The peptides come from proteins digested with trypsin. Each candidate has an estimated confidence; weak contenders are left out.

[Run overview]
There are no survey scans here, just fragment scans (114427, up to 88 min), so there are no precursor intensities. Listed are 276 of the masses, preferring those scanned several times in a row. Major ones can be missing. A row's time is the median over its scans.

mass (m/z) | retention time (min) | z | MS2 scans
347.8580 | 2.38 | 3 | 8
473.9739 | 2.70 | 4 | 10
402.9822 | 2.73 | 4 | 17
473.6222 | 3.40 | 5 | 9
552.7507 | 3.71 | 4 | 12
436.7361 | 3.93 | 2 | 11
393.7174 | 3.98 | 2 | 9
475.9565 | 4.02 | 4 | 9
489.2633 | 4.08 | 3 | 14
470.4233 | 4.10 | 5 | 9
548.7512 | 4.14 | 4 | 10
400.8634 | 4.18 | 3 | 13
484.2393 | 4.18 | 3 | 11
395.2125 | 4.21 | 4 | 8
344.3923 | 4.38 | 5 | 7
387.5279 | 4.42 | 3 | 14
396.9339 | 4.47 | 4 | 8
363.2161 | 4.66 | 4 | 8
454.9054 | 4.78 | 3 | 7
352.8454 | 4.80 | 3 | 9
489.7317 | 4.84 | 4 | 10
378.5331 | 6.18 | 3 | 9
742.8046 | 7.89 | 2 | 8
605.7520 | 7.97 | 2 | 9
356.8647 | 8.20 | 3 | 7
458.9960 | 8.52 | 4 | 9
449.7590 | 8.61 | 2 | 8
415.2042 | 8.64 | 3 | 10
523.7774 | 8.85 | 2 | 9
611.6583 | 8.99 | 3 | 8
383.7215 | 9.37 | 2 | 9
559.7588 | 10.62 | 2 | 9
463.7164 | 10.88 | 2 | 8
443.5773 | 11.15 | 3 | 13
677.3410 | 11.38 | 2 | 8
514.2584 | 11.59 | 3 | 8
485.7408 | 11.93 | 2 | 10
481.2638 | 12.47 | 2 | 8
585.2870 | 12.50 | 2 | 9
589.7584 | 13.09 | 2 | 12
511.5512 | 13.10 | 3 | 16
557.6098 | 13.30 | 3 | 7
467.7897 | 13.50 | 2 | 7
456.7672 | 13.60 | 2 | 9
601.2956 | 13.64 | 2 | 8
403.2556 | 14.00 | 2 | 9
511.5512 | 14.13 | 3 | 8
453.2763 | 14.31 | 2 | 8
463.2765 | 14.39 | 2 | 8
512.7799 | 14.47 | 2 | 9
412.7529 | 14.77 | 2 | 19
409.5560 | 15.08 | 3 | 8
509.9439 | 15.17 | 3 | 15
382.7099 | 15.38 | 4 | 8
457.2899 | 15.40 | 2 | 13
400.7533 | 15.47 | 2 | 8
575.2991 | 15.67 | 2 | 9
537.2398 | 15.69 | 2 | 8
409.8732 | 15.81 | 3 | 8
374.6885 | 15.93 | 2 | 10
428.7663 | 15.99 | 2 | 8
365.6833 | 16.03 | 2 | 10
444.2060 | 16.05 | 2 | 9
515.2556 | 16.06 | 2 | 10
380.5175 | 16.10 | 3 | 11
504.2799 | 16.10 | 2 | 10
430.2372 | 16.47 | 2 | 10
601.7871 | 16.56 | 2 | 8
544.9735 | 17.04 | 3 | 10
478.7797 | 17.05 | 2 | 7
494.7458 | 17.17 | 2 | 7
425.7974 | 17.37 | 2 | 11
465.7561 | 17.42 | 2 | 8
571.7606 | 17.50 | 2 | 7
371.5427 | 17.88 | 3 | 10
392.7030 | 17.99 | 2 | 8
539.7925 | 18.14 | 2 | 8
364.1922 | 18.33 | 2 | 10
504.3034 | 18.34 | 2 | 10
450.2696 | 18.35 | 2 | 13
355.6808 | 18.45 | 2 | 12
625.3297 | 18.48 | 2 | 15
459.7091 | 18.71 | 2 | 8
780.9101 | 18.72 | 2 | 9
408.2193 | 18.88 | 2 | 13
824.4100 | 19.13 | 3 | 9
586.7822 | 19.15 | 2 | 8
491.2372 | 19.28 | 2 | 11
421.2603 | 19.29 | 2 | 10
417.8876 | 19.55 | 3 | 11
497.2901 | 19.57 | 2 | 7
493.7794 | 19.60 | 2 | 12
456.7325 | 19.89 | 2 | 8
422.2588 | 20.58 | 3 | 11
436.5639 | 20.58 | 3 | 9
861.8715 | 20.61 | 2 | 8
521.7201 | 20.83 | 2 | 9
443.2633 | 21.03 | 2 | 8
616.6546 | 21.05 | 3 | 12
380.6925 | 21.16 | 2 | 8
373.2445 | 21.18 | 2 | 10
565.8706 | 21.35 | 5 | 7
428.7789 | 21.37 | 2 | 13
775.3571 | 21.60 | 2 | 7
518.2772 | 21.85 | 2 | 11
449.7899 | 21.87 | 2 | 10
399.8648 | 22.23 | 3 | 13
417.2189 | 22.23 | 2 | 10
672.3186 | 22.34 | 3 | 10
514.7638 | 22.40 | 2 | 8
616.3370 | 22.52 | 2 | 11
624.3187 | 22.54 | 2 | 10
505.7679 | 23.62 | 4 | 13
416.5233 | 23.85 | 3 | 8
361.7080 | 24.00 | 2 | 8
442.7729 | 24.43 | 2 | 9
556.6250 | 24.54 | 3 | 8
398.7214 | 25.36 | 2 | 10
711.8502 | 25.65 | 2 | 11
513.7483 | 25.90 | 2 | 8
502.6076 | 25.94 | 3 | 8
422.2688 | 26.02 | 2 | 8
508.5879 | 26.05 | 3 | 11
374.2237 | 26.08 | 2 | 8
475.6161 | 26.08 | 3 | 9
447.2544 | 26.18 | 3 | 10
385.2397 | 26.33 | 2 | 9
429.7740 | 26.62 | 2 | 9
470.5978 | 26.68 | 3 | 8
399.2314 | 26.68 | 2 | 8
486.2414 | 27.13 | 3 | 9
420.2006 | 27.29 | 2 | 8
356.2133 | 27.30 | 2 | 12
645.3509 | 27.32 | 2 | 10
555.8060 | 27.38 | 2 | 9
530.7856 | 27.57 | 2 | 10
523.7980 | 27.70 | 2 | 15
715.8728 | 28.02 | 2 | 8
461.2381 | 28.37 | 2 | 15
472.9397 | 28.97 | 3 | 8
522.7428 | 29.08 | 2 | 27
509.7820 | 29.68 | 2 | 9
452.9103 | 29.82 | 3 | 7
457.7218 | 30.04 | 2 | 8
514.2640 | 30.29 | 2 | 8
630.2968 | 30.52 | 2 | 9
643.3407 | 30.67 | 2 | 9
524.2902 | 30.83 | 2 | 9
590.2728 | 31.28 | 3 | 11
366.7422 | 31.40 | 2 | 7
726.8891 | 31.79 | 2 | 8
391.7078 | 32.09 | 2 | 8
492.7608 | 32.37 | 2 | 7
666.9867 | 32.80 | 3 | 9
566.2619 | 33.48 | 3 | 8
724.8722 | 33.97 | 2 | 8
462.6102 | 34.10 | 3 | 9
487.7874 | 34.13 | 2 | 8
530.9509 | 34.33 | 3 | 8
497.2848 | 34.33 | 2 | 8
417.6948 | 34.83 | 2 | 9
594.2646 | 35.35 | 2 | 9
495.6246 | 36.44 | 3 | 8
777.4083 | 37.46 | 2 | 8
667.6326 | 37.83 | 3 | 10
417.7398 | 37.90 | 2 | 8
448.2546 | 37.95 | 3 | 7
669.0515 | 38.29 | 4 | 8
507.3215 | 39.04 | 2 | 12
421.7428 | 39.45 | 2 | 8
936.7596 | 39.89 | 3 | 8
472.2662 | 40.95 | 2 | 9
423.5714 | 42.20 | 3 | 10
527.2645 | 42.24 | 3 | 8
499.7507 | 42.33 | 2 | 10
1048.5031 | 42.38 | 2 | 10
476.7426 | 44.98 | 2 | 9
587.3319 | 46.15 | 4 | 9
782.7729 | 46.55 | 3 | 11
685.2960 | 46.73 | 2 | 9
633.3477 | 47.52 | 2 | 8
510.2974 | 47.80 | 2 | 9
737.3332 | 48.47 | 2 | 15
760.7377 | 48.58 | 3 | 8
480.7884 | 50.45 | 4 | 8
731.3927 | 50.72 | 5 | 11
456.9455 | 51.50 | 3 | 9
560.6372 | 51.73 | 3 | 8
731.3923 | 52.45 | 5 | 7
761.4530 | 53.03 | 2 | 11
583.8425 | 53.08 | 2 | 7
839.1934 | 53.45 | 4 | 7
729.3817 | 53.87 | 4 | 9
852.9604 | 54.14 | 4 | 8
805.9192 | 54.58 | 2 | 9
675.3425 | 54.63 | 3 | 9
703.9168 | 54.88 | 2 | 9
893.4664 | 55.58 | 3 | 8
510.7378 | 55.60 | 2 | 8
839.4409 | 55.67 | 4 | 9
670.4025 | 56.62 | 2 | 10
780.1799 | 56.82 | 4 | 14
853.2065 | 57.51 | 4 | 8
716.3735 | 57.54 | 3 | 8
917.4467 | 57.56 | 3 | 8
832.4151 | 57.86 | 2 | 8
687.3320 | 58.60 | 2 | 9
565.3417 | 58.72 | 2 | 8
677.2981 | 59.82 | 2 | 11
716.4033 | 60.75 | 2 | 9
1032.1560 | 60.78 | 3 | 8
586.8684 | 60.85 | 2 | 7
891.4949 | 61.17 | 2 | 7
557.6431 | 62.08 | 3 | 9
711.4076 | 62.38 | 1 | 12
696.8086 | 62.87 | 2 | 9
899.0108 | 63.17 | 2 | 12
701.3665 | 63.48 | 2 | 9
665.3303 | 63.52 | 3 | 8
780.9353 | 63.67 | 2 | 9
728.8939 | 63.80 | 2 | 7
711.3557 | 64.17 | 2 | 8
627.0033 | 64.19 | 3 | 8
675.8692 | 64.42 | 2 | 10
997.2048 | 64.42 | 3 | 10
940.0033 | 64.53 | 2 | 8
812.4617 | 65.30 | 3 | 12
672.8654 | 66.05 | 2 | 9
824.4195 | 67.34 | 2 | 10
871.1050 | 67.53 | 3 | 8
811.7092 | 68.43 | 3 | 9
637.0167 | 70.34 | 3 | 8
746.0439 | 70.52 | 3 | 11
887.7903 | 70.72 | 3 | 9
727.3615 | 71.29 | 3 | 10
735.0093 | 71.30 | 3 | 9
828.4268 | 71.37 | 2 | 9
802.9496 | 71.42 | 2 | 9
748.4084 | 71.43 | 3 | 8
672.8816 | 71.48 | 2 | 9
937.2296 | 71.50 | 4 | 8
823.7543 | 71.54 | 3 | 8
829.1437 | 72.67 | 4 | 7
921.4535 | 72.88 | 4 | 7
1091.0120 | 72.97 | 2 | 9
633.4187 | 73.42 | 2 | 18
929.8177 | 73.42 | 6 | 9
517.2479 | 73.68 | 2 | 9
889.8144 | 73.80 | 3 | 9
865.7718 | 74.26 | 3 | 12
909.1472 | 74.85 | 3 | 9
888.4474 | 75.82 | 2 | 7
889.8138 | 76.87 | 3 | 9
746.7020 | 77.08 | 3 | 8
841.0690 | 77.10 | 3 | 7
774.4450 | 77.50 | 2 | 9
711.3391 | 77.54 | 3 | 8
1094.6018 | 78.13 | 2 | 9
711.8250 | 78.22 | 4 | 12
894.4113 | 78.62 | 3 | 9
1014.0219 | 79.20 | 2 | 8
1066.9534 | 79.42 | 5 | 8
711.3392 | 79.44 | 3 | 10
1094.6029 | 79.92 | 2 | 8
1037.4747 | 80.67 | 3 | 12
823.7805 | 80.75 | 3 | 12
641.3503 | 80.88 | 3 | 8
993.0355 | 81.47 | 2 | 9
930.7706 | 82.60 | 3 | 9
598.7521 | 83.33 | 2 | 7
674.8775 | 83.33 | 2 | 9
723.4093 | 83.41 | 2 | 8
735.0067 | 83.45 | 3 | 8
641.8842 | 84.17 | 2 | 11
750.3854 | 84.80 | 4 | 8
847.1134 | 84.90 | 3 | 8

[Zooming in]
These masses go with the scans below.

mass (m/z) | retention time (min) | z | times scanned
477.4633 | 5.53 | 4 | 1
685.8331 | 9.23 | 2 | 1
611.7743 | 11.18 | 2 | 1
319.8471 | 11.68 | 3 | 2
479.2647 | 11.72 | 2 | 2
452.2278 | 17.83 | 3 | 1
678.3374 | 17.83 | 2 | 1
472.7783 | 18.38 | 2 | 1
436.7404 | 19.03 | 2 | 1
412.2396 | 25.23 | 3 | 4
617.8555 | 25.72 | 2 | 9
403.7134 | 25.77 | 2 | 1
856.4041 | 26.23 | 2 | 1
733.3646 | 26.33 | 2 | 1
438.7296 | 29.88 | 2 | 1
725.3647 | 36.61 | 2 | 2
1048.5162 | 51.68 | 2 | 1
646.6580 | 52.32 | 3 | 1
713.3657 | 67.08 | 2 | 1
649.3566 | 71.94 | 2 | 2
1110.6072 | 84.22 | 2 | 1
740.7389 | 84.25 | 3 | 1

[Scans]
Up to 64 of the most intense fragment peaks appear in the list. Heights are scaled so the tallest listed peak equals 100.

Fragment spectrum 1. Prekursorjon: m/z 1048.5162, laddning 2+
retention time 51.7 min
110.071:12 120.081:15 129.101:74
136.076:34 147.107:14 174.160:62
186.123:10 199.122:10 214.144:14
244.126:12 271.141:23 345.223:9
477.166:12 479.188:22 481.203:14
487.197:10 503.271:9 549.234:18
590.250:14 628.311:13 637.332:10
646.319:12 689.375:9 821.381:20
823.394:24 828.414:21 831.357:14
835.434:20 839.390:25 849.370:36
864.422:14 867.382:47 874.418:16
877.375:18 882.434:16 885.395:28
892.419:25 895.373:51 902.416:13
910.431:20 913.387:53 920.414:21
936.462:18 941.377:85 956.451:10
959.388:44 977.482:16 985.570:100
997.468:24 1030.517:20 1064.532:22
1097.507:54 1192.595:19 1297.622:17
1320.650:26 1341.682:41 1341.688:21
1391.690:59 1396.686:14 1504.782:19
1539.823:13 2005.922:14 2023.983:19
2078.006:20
Peak annotations: 136.076 [immonium Y] | 345.223 [y3] | 637.332 [y5] | 823.394 [y7] | 936.462 [y8] | 1064.532 [y9] | 1192.595 [y10] | 1320.650 [y11] | 1391.690 [y12] | 1504.782 [y13]
Assignment: SMEMLIAQQQLGEYELGR (99%)

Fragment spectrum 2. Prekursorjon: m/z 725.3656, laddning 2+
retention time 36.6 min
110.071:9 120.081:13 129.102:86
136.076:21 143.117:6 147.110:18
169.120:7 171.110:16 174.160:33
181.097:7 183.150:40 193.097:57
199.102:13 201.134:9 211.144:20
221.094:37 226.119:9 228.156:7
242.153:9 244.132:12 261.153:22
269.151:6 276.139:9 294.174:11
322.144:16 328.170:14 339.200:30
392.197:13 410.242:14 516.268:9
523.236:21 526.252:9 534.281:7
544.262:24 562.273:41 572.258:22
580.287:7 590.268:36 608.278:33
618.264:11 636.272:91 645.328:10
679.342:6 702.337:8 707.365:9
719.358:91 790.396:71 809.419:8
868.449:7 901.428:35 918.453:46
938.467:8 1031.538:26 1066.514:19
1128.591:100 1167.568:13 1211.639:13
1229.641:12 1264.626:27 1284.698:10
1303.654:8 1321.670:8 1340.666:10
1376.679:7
Peak annotations: 129.102 [y1-H2O] | 136.076 [immonium Y] | 147.110 [y1] | 183.150 [int PL-CO] | 193.097 [a2] | 211.144 [int PL] | 221.094 [b2] | 244.132 [y2-NH3] | 261.153 [y2] | 322.144 [b3] | 328.170 [int PVM] | 339.200 [int PLQ] | 392.197 [y3] | 410.242 [int PLQA] | 516.268 [y9²⁺] | 523.236 [y4] | 702.337 [y6-NH3] | 719.358 [y6] | 790.396 [y7] | 901.428 [y8-NH3] | 918.453 [y8] | 1031.538 [y9] | 1128.591 [y10] | 1211.639 [y11-H2O] | 1229.641 [y11]
Assignment: GYTPLQAPVMMNK (99%)

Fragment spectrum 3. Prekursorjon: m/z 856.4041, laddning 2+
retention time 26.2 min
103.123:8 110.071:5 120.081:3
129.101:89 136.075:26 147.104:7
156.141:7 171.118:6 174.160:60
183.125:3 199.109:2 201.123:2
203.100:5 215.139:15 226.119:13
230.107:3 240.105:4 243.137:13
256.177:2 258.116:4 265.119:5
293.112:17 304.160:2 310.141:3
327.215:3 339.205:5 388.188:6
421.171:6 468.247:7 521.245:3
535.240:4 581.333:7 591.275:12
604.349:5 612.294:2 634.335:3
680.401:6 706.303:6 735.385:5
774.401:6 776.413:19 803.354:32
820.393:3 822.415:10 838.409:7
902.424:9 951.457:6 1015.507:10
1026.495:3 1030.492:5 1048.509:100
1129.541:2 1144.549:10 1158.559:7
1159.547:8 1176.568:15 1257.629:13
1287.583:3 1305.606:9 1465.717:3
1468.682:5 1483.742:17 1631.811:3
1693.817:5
Peak annotations: 136.075 [immonium Y] | 215.139 [a2] | 243.137 [b2] | 388.188 [b3-H2O] | 421.171 [int YEQ] | 535.240 [b4] | 634.335 [y5] | 735.385 [y6] | 822.415 [y7] | 951.457 [y8] | 1030.492 [y9-H2O] | 1048.509 [y9] | 1158.559 [y10-H2O] | 1159.547 [y10-NH3] | 1176.568 [y10] | 1287.583 [b11-NH3] | 1305.606 [y11] | 1468.682 [y12]
Assignment: EIYEQPESTLNTMR as its M+1 isotope (99%)

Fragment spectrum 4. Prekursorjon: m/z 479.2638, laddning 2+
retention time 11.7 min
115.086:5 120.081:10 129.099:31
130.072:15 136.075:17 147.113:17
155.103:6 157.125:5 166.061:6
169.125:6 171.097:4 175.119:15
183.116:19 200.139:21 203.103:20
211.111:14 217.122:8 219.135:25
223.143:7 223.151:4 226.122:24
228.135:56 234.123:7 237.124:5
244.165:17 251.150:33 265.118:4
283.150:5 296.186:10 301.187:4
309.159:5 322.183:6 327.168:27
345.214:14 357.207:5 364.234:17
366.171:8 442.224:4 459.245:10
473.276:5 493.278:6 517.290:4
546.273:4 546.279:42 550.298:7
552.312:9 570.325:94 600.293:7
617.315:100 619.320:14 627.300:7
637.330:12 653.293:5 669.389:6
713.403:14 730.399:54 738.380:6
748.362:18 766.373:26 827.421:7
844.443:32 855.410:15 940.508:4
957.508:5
Peak annotations: 120.081 [immonium F] | 175.119 [y1] | 200.139 [a2] | 211.111 [b2-NH3] | 228.135 [b2] | 309.159 [y5²⁺] | 322.183 [y2] | 442.224 [y3-NH3] | 459.245 [y3] | 546.279 [y4] | 600.293 [y5-NH3] | 617.315 [y5] | 619.320 [b6-NH3] | 730.399 [y6] | 827.421 [y7-NH3] | 844.443 [y7]
Assignment: LNIASHFR (99%)

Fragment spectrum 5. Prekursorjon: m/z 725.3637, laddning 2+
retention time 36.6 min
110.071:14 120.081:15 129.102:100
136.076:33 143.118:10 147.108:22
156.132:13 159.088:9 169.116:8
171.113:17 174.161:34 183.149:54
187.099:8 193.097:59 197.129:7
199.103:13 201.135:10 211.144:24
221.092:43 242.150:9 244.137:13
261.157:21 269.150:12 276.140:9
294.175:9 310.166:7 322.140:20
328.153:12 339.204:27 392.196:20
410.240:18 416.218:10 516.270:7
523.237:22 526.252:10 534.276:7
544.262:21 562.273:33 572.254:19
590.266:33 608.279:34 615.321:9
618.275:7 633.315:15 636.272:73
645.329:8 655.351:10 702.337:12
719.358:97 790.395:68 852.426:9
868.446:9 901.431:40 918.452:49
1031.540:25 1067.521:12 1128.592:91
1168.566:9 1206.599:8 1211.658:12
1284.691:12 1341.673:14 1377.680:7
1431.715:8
Same precursor as scan 2 and at about the same time. Shared peaks include scan 2's y3, y4, y6, y7, y8, y9, y9²⁺ and y10.
Peak annotations: 129.102 [y1-H2O] | 136.076 [immonium Y] | 183.149 [int PL-CO] | 193.097 [a2] | 197.129 [int PV] | 211.144 [int PL] | 221.092 [b2] | 242.150 [int LQ] | 261.157 [y2] | 322.140 [b3] | 339.204 [int PLQ] | 392.196 [y3] | 410.240 [int PLQA] | 516.270 [y9²⁺] | 523.237 [y4] | 615.321 [y11²⁺] | 702.337 [y6-NH3] | 719.358 [y6] | 790.395 [y7] | 901.431 [y8-NH3] | 918.452 [y8] | 1031.540 [y9] | 1128.592 [y10]
Assignment: GYTPLQAPVMMNK (99%)

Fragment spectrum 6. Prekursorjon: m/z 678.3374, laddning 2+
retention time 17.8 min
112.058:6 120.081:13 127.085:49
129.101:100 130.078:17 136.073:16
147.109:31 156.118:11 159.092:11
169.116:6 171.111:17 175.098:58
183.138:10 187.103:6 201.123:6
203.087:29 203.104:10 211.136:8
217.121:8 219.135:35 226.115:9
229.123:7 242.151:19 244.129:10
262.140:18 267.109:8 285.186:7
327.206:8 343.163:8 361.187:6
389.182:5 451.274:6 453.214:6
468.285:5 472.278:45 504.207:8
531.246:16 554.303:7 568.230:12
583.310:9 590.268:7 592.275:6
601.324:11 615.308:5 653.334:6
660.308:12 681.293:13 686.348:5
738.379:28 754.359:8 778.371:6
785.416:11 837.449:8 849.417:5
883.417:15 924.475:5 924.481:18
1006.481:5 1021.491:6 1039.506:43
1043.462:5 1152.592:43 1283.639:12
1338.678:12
Peak annotations: 129.101 [y1-H2O] | 203.087 [b2] | 244.129 [y2-H2O] | 262.140 [y2] | 453.214 [int SVHE] | 472.278 [y4] | 583.310 [y5-H2O] | 601.324 [y5] | 738.379 [y6] | 754.359 [b7] | 837.449 [y7] | 924.481 [y8] | 1021.491 [y9-H2O] | 1039.506 [y9] | 1152.592 [y10] | 1283.639 [y11]
Assignment: AMLDSVHEPLDK as its M+1 isotope (99%)

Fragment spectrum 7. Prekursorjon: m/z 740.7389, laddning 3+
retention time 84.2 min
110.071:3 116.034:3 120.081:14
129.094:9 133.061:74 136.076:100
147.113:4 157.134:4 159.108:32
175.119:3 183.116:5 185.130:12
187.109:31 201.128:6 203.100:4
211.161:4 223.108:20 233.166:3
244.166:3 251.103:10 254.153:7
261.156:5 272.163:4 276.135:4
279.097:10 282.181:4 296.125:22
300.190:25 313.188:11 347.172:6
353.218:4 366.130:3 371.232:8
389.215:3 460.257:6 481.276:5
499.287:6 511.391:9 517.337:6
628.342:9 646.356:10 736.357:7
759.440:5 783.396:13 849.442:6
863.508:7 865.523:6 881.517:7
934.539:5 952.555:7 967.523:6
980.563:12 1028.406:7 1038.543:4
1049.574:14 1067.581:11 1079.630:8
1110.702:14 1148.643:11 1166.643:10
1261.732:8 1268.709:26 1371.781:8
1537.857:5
Peak annotations: 116.034 [y1-NH3] | 120.081 [immonium F] | 133.061 [y1] | 136.076 [immonium Y] | 157.134 [int LA-CO] | 185.130 [int LA] | 187.109 [b2] | 223.108 [int SY-CO] | 251.103 [int SY] | 272.163 [int SIA] | 276.135 [int QF] | 279.097 [y2-NH3] | 282.181 [b3-H2O] | 296.125 [y2] | 300.190 [b3] | 313.188 [int LAQ] | 347.172 [int AQF] | 353.218 [b4-H2O] | 366.130 [y3-NH3] | 371.232 [b4] | 389.215 [int QFL] | 460.257 [int LAQF] | 481.276 [b5-H2O] | 499.287 [b5] | 628.342 [b6-H2O] | 646.356 [b6] | 736.357 [y7-NH3] | 759.440 [b7]
Assignment: SVLAQFLVDAGIRPVSIASYN (90%)

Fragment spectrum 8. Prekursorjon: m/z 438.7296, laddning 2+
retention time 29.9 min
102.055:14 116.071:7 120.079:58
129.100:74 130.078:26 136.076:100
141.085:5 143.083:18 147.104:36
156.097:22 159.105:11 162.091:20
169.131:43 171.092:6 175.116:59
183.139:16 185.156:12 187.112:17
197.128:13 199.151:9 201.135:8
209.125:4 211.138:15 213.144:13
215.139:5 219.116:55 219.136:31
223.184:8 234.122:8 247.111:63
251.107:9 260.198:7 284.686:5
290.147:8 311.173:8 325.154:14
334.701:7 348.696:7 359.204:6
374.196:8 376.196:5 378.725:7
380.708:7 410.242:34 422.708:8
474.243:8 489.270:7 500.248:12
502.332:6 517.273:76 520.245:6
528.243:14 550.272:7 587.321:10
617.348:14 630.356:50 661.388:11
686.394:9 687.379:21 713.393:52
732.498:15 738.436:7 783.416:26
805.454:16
Peak annotations: 136.076 [immonium Y] | 162.091 [a1] | 175.116 [y1] | 219.116 [a2] | 247.111 [b2] | 290.147 [y2] | 474.243 [b4] | 500.248 [y4-NH3] | 517.273 [y4] | 587.321 [b5] | 630.356 [y5] | 687.379 [y6]
Assignment: (+26.02)-YGLNIDR (80%)

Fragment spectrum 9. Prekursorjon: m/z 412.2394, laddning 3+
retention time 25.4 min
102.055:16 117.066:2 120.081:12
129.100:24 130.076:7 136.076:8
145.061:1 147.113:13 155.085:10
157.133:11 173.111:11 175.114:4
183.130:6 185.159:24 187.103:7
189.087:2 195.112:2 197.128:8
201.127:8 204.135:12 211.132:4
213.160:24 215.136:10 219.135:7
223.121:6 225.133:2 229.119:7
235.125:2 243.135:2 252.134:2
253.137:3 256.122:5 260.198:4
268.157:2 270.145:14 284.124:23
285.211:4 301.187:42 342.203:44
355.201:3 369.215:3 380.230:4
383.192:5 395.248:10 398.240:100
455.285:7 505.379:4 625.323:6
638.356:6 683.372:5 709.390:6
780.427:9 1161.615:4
Peak annotations: 102.055 [immonium E] | 147.113 [y1] | 195.112 [int PP] | 197.128 [int VP] | 204.135 [y2] | 213.160 [b2] | 229.119 [int VE] | 243.135 [int EI] | 252.134 [int PPG] | 284.124 [int PGE] | 301.187 [y3] | 342.203 [b3] | 380.230 [y4-H2O] | 383.192 [int PGEV] | 398.240 [y4] | 455.285 [b4] | 683.372 [y7] | 780.427 [y8]
Assignment: IVEIPGEVPPGK (99%)

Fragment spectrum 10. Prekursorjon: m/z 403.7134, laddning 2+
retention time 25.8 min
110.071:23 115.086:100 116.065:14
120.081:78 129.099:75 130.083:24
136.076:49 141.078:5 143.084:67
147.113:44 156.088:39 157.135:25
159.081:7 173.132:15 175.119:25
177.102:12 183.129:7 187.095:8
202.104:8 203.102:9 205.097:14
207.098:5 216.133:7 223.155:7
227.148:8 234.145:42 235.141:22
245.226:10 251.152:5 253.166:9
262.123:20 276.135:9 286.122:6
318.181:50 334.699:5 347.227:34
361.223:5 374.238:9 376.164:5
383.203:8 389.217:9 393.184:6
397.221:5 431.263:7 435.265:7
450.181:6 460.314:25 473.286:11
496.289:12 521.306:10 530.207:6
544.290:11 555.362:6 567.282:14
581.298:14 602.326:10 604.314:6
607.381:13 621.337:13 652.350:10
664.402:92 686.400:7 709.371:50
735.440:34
Peak annotations: 120.081 [immonium F] | 147.113 [y1] | 286.122 [b3] | 374.238 [y3] | 521.306 [y4] | 530.207 [b5-NH3] | 652.350 [y5] | 709.371 [y6]
Assignment: PGMFNLK (85%)

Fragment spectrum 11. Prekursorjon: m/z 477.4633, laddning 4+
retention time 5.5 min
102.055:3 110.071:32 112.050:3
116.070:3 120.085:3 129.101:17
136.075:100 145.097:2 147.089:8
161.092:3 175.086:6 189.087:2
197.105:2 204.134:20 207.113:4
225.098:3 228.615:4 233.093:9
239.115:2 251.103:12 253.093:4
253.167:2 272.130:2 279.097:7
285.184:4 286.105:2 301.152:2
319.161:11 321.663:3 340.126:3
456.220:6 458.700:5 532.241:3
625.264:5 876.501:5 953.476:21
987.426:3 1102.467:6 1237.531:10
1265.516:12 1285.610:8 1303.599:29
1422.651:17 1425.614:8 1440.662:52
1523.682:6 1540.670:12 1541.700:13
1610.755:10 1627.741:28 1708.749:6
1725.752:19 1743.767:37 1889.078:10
Peak annotations: 102.055 [immonium E] | 110.071 [immonium H] | 129.101 [y1-H2O] | 136.075 [immonium Y] | 161.092 [int ST-CO] | 189.087 [int ST] | 197.105 [int SH-CO] | 204.134 [y2] | 225.098 [int SH] | 228.615 [y4²⁺] | 239.115 [int TH] | 251.103 [a2] | 253.093 [int HD] | 272.130 [y5²⁺] | 279.097 [b2] | 301.152 [y3-H2O] | 319.161 [y3] | 321.663 [y6²⁺] | 340.126 [int SHD] | 456.220 [y4] | 1265.516 [b11] | 1303.599 [y12] | 1422.651 [y13-H2O] | 1440.662 [y13] | 1541.700 [y14] | 1725.752 [y16-H2O] | 1743.767 [y16]
Assignment: YDSTHGRFDGEVSHDGK (99%)

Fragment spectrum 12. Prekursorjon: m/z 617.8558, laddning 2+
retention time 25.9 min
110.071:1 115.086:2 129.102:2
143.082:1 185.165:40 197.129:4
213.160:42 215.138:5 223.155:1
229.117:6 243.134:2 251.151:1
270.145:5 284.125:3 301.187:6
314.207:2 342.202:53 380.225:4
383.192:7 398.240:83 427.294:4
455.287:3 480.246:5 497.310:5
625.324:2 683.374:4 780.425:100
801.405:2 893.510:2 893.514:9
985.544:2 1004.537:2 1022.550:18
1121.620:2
The same neutral mass as scan 9, at another charge. Shared peaks include scan 9's b2, b3, b4, y3, y4, y7 and y8.
Peak annotations: 129.102 [y1-H2O] | 185.165 [a2] | 197.129 [int VP] | 213.160 [b2] | 215.138 [int EI-CO] | 229.117 [int VE] | 243.134 [int EI] | 284.125 [int PGE] | 301.187 [y3] | 314.207 [a3] | 342.202 [b3] | 383.192 [int PGEV] | 398.240 [y4] | 427.294 [a4] | 455.287 [b4] | 480.246 [int PGEVP] | 497.310 [y5] | 683.374 [y7] | 780.425 [y8] | 893.510 [y9] | 1004.537 [y10-H2O] | 1022.550 [y10] | 1121.620 [y11]
Assignment: IVEIPGEVPPGK (99%)

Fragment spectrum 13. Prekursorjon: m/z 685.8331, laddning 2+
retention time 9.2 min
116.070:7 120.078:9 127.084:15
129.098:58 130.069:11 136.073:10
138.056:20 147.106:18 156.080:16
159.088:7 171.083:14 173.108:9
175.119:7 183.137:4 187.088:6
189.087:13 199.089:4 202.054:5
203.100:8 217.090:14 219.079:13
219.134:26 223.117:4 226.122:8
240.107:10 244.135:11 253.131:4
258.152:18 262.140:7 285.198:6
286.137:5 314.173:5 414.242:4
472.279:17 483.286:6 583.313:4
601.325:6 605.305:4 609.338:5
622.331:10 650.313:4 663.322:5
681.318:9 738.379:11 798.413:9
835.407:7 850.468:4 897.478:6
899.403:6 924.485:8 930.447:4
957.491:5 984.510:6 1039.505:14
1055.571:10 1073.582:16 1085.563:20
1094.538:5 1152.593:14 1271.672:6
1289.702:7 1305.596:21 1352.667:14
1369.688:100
Peak annotations: 219.079 [b2] | 262.140 [y2] | 472.279 [y4] | 583.313 [y5-H2O] | 601.325 [y5] | 650.313 [y11²⁺] | 738.379 [y6] | 899.403 [b8] | 924.485 [y8] | 1039.505 [y9] | 1152.593 [y10]
Assignment: AM(+15.99)LDSVHEPLDK (90%)
Apparently also in the isolation window: WVTSVGEHAGTVK, 2+, precursor 685.86. Ions: 798.413 [y8] | 897.478 [y9] | 984.510 [y10] | 1085.563 [y11]

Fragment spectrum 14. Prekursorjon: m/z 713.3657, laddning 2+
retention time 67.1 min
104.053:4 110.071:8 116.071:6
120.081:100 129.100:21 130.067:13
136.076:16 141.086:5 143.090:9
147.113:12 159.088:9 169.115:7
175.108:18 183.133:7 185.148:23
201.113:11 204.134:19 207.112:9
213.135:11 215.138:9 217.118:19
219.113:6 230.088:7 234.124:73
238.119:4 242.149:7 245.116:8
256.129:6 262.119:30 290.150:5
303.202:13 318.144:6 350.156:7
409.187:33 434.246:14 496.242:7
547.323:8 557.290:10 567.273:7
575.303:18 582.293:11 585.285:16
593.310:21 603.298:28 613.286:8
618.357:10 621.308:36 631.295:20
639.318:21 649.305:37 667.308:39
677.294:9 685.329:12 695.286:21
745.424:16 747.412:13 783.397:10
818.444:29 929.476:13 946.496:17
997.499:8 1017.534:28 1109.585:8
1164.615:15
Peak annotations: 104.053 [immonium M] | 120.081 [immonium F] | 147.113 [y1] | 204.134 [y2] | 219.113 [int FA] | 234.124 [a2] | 262.119 [b2] | 303.202 [y3] | 409.187 [b3] | 434.246 [y4] | 547.323 [y5] | 618.357 [y6] | 747.412 [y7] | 818.444 [y8] | 929.476 [y9-NH3] | 946.496 [y9] | 1017.534 [y10] | 1164.615 [y11]
Assignment: NFFAQAEALMVGK (99%)

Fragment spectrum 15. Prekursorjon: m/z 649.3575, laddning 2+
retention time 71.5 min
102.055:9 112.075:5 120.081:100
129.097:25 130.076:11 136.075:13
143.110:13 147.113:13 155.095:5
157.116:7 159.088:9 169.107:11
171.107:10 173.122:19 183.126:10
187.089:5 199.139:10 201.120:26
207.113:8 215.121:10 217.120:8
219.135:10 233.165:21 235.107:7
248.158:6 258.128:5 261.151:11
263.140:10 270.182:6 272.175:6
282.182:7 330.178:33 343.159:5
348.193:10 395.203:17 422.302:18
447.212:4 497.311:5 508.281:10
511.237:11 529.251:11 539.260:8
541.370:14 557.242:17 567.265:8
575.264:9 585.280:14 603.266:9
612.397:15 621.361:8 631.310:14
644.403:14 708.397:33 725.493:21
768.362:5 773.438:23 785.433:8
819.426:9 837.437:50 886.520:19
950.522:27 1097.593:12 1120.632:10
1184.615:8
Peak annotations: 102.055 [immonium E] | 120.081 [immonium F] | 147.113 [y1] | 201.120 [b2] | 207.113 [int SF-CO] | 235.107 [int SF] | 248.158 [y2] | 330.178 [b3-H2O] | 348.193 [b3] | 395.203 [y3] | 508.281 [y4] | 621.361 [y5] | 708.397 [y6] | 773.438 [y7-CH4SO] | 819.426 [y7-H2O] | 837.437 [y7] | 886.520 [y8-CH4SO] | 950.522 [y8] | 1097.593 [y9] | 1184.615 [y10]
Assignment: LSFLESLLM(+15.99)TK (99%)

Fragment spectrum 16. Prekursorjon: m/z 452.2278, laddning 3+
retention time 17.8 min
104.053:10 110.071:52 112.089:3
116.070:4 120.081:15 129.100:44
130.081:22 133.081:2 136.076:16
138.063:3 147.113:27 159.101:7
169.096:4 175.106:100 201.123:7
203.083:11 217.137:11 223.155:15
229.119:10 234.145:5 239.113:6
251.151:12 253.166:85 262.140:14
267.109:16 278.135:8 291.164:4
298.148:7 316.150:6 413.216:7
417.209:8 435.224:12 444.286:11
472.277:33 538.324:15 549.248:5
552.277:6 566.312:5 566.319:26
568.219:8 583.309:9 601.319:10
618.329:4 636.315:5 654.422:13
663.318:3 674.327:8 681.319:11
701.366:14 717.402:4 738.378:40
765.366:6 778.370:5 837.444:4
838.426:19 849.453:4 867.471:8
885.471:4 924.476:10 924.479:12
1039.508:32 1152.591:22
Against scan 13, the neutral mass is about 15.99 Da lighter. Recurring here: that scan's y2, y4, y5, y6, y8, y9 and y10. Shifted by that mass: scan 13's b2 to 203.083.
Peak annotations: 104.053 [immonium M] | 110.071 [immonium H] | 147.113 [y1] | 203.083 [b2] | 262.140 [y2] | 316.150 [int LDS] | 472.277 [y4] | 583.309 [y5-H2O] | 601.319 [y5] | 738.378 [y6] | 837.444 [y7] | 924.479 [y8] | 1039.508 [y9] | 1152.591 [y10]
Assignment: AMLDSVHEPLDK (99%)

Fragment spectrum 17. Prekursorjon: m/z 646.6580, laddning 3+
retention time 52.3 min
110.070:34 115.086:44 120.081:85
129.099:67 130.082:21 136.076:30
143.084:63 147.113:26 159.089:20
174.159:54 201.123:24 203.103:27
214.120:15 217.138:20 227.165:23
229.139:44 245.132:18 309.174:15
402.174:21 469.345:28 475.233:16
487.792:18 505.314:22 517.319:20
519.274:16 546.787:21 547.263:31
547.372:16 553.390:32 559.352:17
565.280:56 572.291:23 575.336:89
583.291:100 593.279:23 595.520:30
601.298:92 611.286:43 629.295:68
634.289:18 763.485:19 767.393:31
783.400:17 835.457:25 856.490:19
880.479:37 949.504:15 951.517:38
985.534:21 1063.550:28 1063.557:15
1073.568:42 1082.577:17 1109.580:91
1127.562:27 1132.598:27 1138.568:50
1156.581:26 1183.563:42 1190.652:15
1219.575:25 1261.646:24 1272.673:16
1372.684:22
Peak annotations: 110.070 [immonium H] | 115.086 [a2] | 120.081 [immonium F] | 143.084 [b2] | 147.113 [y1] | 201.123 [y2-NH3] | 214.120 [b3] | 856.490 [y8] | 985.534 [y9] | 1132.598 [y10] | 1261.646 [y11] | 1372.684 [y12-NH3]
Assignment: AAATSFQEFESTLHSIAK (90%)

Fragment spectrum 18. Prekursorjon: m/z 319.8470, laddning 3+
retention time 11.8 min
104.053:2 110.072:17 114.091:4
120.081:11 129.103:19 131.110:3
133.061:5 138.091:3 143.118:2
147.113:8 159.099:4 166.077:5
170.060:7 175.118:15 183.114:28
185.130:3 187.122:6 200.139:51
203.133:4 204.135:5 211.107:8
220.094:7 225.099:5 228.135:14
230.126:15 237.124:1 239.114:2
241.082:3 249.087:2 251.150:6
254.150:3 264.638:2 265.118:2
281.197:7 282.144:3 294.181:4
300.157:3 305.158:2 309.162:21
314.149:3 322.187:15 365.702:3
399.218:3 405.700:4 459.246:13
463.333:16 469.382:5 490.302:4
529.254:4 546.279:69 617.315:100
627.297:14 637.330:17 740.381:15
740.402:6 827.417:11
Same neutral mass as scan 4, in a different charge state and at about the same time. Shared peaks include that scan's b2, y1, y2, y3, y4, y5 and y5²⁺.
Peak annotations: 110.072 [immonium H] | 120.081 [immonium F] | 175.118 [y1] | 185.130 [int IA] | 200.139 [a2] | 211.107 [b2-NH3] | 225.099 [int SH] | 228.135 [b2] | 230.126 [y3²⁺] | 264.638 [y4-H2O²⁺] | 300.157 [y5-H2O²⁺] | 305.158 [y2-NH3] | 309.162 [y5²⁺] | 322.187 [y2] | 365.702 [y6²⁺] | 459.246 [y3] | 529.254 [y4-NH3] | 546.279 [y4] | 617.315 [y5] | 827.417 [y7-NH3]
Assignment: LNIASHFR (99%)

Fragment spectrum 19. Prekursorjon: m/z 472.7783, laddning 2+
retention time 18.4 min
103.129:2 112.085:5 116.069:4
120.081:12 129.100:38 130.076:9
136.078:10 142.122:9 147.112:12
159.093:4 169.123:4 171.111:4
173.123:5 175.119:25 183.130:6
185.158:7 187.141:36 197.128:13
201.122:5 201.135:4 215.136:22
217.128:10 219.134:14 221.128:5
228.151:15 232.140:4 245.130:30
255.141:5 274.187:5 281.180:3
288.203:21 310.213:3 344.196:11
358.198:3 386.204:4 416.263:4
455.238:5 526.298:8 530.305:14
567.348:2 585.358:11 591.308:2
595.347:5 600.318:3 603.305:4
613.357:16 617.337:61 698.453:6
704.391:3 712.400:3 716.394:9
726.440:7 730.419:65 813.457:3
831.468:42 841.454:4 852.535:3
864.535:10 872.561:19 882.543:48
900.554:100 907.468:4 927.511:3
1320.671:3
Peak annotations: 175.119 [y1] | 187.141 [a2] | 197.128 [b2-H2O] | 232.140 [y2] | 310.213 [b3-H2O] | 386.204 [int ISNA] | 416.263 [y4] | 530.305 [y5] | 617.337 [y6] | 730.419 [y7] | 813.457 [y8-H2O] | 831.468 [y8]
Assignment: ITISNAIGR (99%)

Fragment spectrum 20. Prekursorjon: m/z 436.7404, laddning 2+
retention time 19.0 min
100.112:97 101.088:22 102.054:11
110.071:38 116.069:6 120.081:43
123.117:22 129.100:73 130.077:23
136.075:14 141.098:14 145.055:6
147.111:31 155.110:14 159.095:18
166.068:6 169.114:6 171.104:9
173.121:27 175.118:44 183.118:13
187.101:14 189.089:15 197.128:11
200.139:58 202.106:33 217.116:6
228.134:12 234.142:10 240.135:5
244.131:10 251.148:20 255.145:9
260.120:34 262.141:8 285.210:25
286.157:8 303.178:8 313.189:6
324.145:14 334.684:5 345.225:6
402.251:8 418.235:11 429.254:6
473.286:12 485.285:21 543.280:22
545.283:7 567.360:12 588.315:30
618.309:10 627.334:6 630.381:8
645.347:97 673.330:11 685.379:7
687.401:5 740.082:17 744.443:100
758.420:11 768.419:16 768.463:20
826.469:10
Peak annotations: 175.118 [y1] | 200.139 [a2] | 228.134 [b2] | 286.157 [y5-NH3²⁺] | 303.178 [y3] | 402.251 [y4] | 588.315 [y5] | 627.334 [b6] | 645.347 [y6] | 758.420 [y7]
Assignment: NIGWVGAR (99%)

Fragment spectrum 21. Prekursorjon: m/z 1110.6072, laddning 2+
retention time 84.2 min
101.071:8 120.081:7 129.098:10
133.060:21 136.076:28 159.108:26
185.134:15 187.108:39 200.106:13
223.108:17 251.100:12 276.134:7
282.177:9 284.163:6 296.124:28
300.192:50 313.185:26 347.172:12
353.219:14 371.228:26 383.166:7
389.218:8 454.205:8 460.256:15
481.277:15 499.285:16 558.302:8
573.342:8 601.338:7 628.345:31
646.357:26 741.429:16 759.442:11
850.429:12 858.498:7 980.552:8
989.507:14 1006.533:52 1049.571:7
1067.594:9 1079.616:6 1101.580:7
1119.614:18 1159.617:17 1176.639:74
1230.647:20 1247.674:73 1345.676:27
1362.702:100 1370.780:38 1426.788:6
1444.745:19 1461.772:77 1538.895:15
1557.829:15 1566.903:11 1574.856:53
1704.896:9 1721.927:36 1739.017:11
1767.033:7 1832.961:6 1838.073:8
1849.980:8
The same neutral mass as scan 7, in a different charge state and at about the same time. Shared peaks include scan 7's b2, b3, b4, b5, b6, b7, y1 and y2.
Peak annotations: 101.071 [immonium Q] | 120.081 [immonium F] | 133.060 [y1] | 136.076 [immonium Y] | 187.108 [b2] | 276.134 [int QF] | 284.163 [int PVS] | 296.124 [y2] | 300.192 [b3] | 313.185 [int LAQ] | 347.172 [int AQF] | 353.219 [b4-H2O] | 371.228 [b4] | 389.218 [int QFL] | 460.256 [int LAQF] | 481.277 [b5-H2O] | 499.285 [b5] | 628.345 [b6-H2O] | 646.357 [b6] | 741.429 [b7-H2O] | 759.442 [b7] | 850.429 [y8] | 989.507 [y9-NH3] | 1006.533 [y9] | 1119.614 [y10] | 1159.617 [y11-NH3] | 1176.639 [y11] | 1230.647 [y12-NH3] | 1247.674 [y12] | 1345.676 [y13-NH3] | 1362.702 [y13] | 1370.780 [b13] | 1444.745 [y14-NH3] | 1461.772 [y14] | 1557.829 [y15-NH3] | 1566.903 [b15] | 1574.856 [y15] | 1704.896 [y16-NH3] | 1721.927 [y16] | 1739.017 [a17] | 1767.033 [b17] | 1832.961 [y17-NH3] | 1849.980 [y17]
Assignment: SVLAQFLVDAGIRPVSIASYN (99%)

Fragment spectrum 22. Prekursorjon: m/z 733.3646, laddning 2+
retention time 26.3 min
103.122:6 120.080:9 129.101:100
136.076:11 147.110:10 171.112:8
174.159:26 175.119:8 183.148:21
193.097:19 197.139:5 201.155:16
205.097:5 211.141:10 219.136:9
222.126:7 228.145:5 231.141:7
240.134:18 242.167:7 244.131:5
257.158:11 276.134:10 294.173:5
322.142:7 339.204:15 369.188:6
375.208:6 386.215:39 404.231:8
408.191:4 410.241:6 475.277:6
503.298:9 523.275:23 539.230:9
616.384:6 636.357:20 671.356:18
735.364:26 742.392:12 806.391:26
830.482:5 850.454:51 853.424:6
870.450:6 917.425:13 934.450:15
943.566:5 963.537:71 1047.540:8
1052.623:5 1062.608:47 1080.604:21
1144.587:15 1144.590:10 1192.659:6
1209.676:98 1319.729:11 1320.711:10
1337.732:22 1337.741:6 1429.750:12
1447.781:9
Relative to scan 2, the neutral mass is about 16.00 Da heavier. Shared peaks include scan 2's b3 and y1. Shifted by that mass: scan 2's y3 to 408.191, y4 to 539.230, y6 to 735.364, y7 to 806.391, y8 to 934.450.
Peak annotations: 129.101 [y1-H2O] | 136.076 [immonium Y] | 147.110 [y1] | 193.097 [a2] | 244.131 [y2-NH3] | 322.142 [b3] | 408.191 [y3] | 539.230 [y4] | 671.356 [y6-CH4SO] | 735.364 [y6] | 742.392 [y7-CH4SO] | 806.391 [y7] | 870.450 [y8-CH4SO] | 917.425 [y8-NH3] | 934.450 [y8] | 1047.540 [y9] | 1144.587 [y10]
Assignment: GYTPLQAPVMM(+15.99)NK (95%)

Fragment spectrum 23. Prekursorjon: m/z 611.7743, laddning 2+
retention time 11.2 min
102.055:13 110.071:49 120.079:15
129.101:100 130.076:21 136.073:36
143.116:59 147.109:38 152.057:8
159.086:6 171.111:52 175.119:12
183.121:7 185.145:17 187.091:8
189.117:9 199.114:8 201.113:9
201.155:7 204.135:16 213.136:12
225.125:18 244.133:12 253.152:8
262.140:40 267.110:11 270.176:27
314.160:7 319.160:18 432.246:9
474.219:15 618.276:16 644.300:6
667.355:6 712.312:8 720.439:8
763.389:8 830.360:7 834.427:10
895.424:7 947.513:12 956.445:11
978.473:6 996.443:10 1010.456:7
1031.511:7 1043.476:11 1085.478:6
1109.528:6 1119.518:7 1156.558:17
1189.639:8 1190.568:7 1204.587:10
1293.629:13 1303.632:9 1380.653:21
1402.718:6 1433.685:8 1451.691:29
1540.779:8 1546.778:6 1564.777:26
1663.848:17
Peak annotations: 102.055 [immonium E] | 110.071 [immonium H] | 120.079 [immonium F] | 244.133 [y2-H2O] | 262.140 [y2] | 267.110 [b2] | 712.312 [y6] | 956.445 [y8] | 1085.478 [y9]
Assignment: HEMIFSTDDK (70%)

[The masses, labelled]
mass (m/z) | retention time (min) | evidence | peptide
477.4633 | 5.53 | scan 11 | YDSTHGRFDGEVSHDGK
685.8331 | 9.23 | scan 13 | AM(+15.99)LDSVHEPLDK
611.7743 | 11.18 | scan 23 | HEMIFSTDDK (uncertain)
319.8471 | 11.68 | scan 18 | LNIASHFR
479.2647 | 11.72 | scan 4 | LNIASHFR
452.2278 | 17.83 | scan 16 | AMLDSVHEPLDK
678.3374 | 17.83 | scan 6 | AMLDSVHEPLDK as its M+1 isotope
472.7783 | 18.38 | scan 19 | ITISNAIGR
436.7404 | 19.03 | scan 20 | NIGWVGAR
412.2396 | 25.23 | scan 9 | IVEIPGEVPPGK
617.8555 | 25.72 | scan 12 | IVEIPGEVPPGK
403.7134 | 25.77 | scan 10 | PGMFNLK
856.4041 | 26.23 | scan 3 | EIYEQPESTLNTMR as its M+1 isotope
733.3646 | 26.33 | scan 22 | GYTPLQAPVMM(+15.99)NK
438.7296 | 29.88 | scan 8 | (+26.02)-YGLNIDR (uncertain)
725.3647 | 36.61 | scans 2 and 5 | GYTPLQAPVMMNK
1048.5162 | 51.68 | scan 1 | SMEMLIAQQQLGEYELGR
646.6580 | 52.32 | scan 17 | AAATSFQEFESTLHSIAK
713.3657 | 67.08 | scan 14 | NFFAQAEALMVGK
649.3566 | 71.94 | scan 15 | LSFLESLLM(+15.99)TK
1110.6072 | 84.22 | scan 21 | SVLAQFLVDAGIRPVSIASYN
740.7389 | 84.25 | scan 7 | SVLAQFLVDAGIRPVSIASYN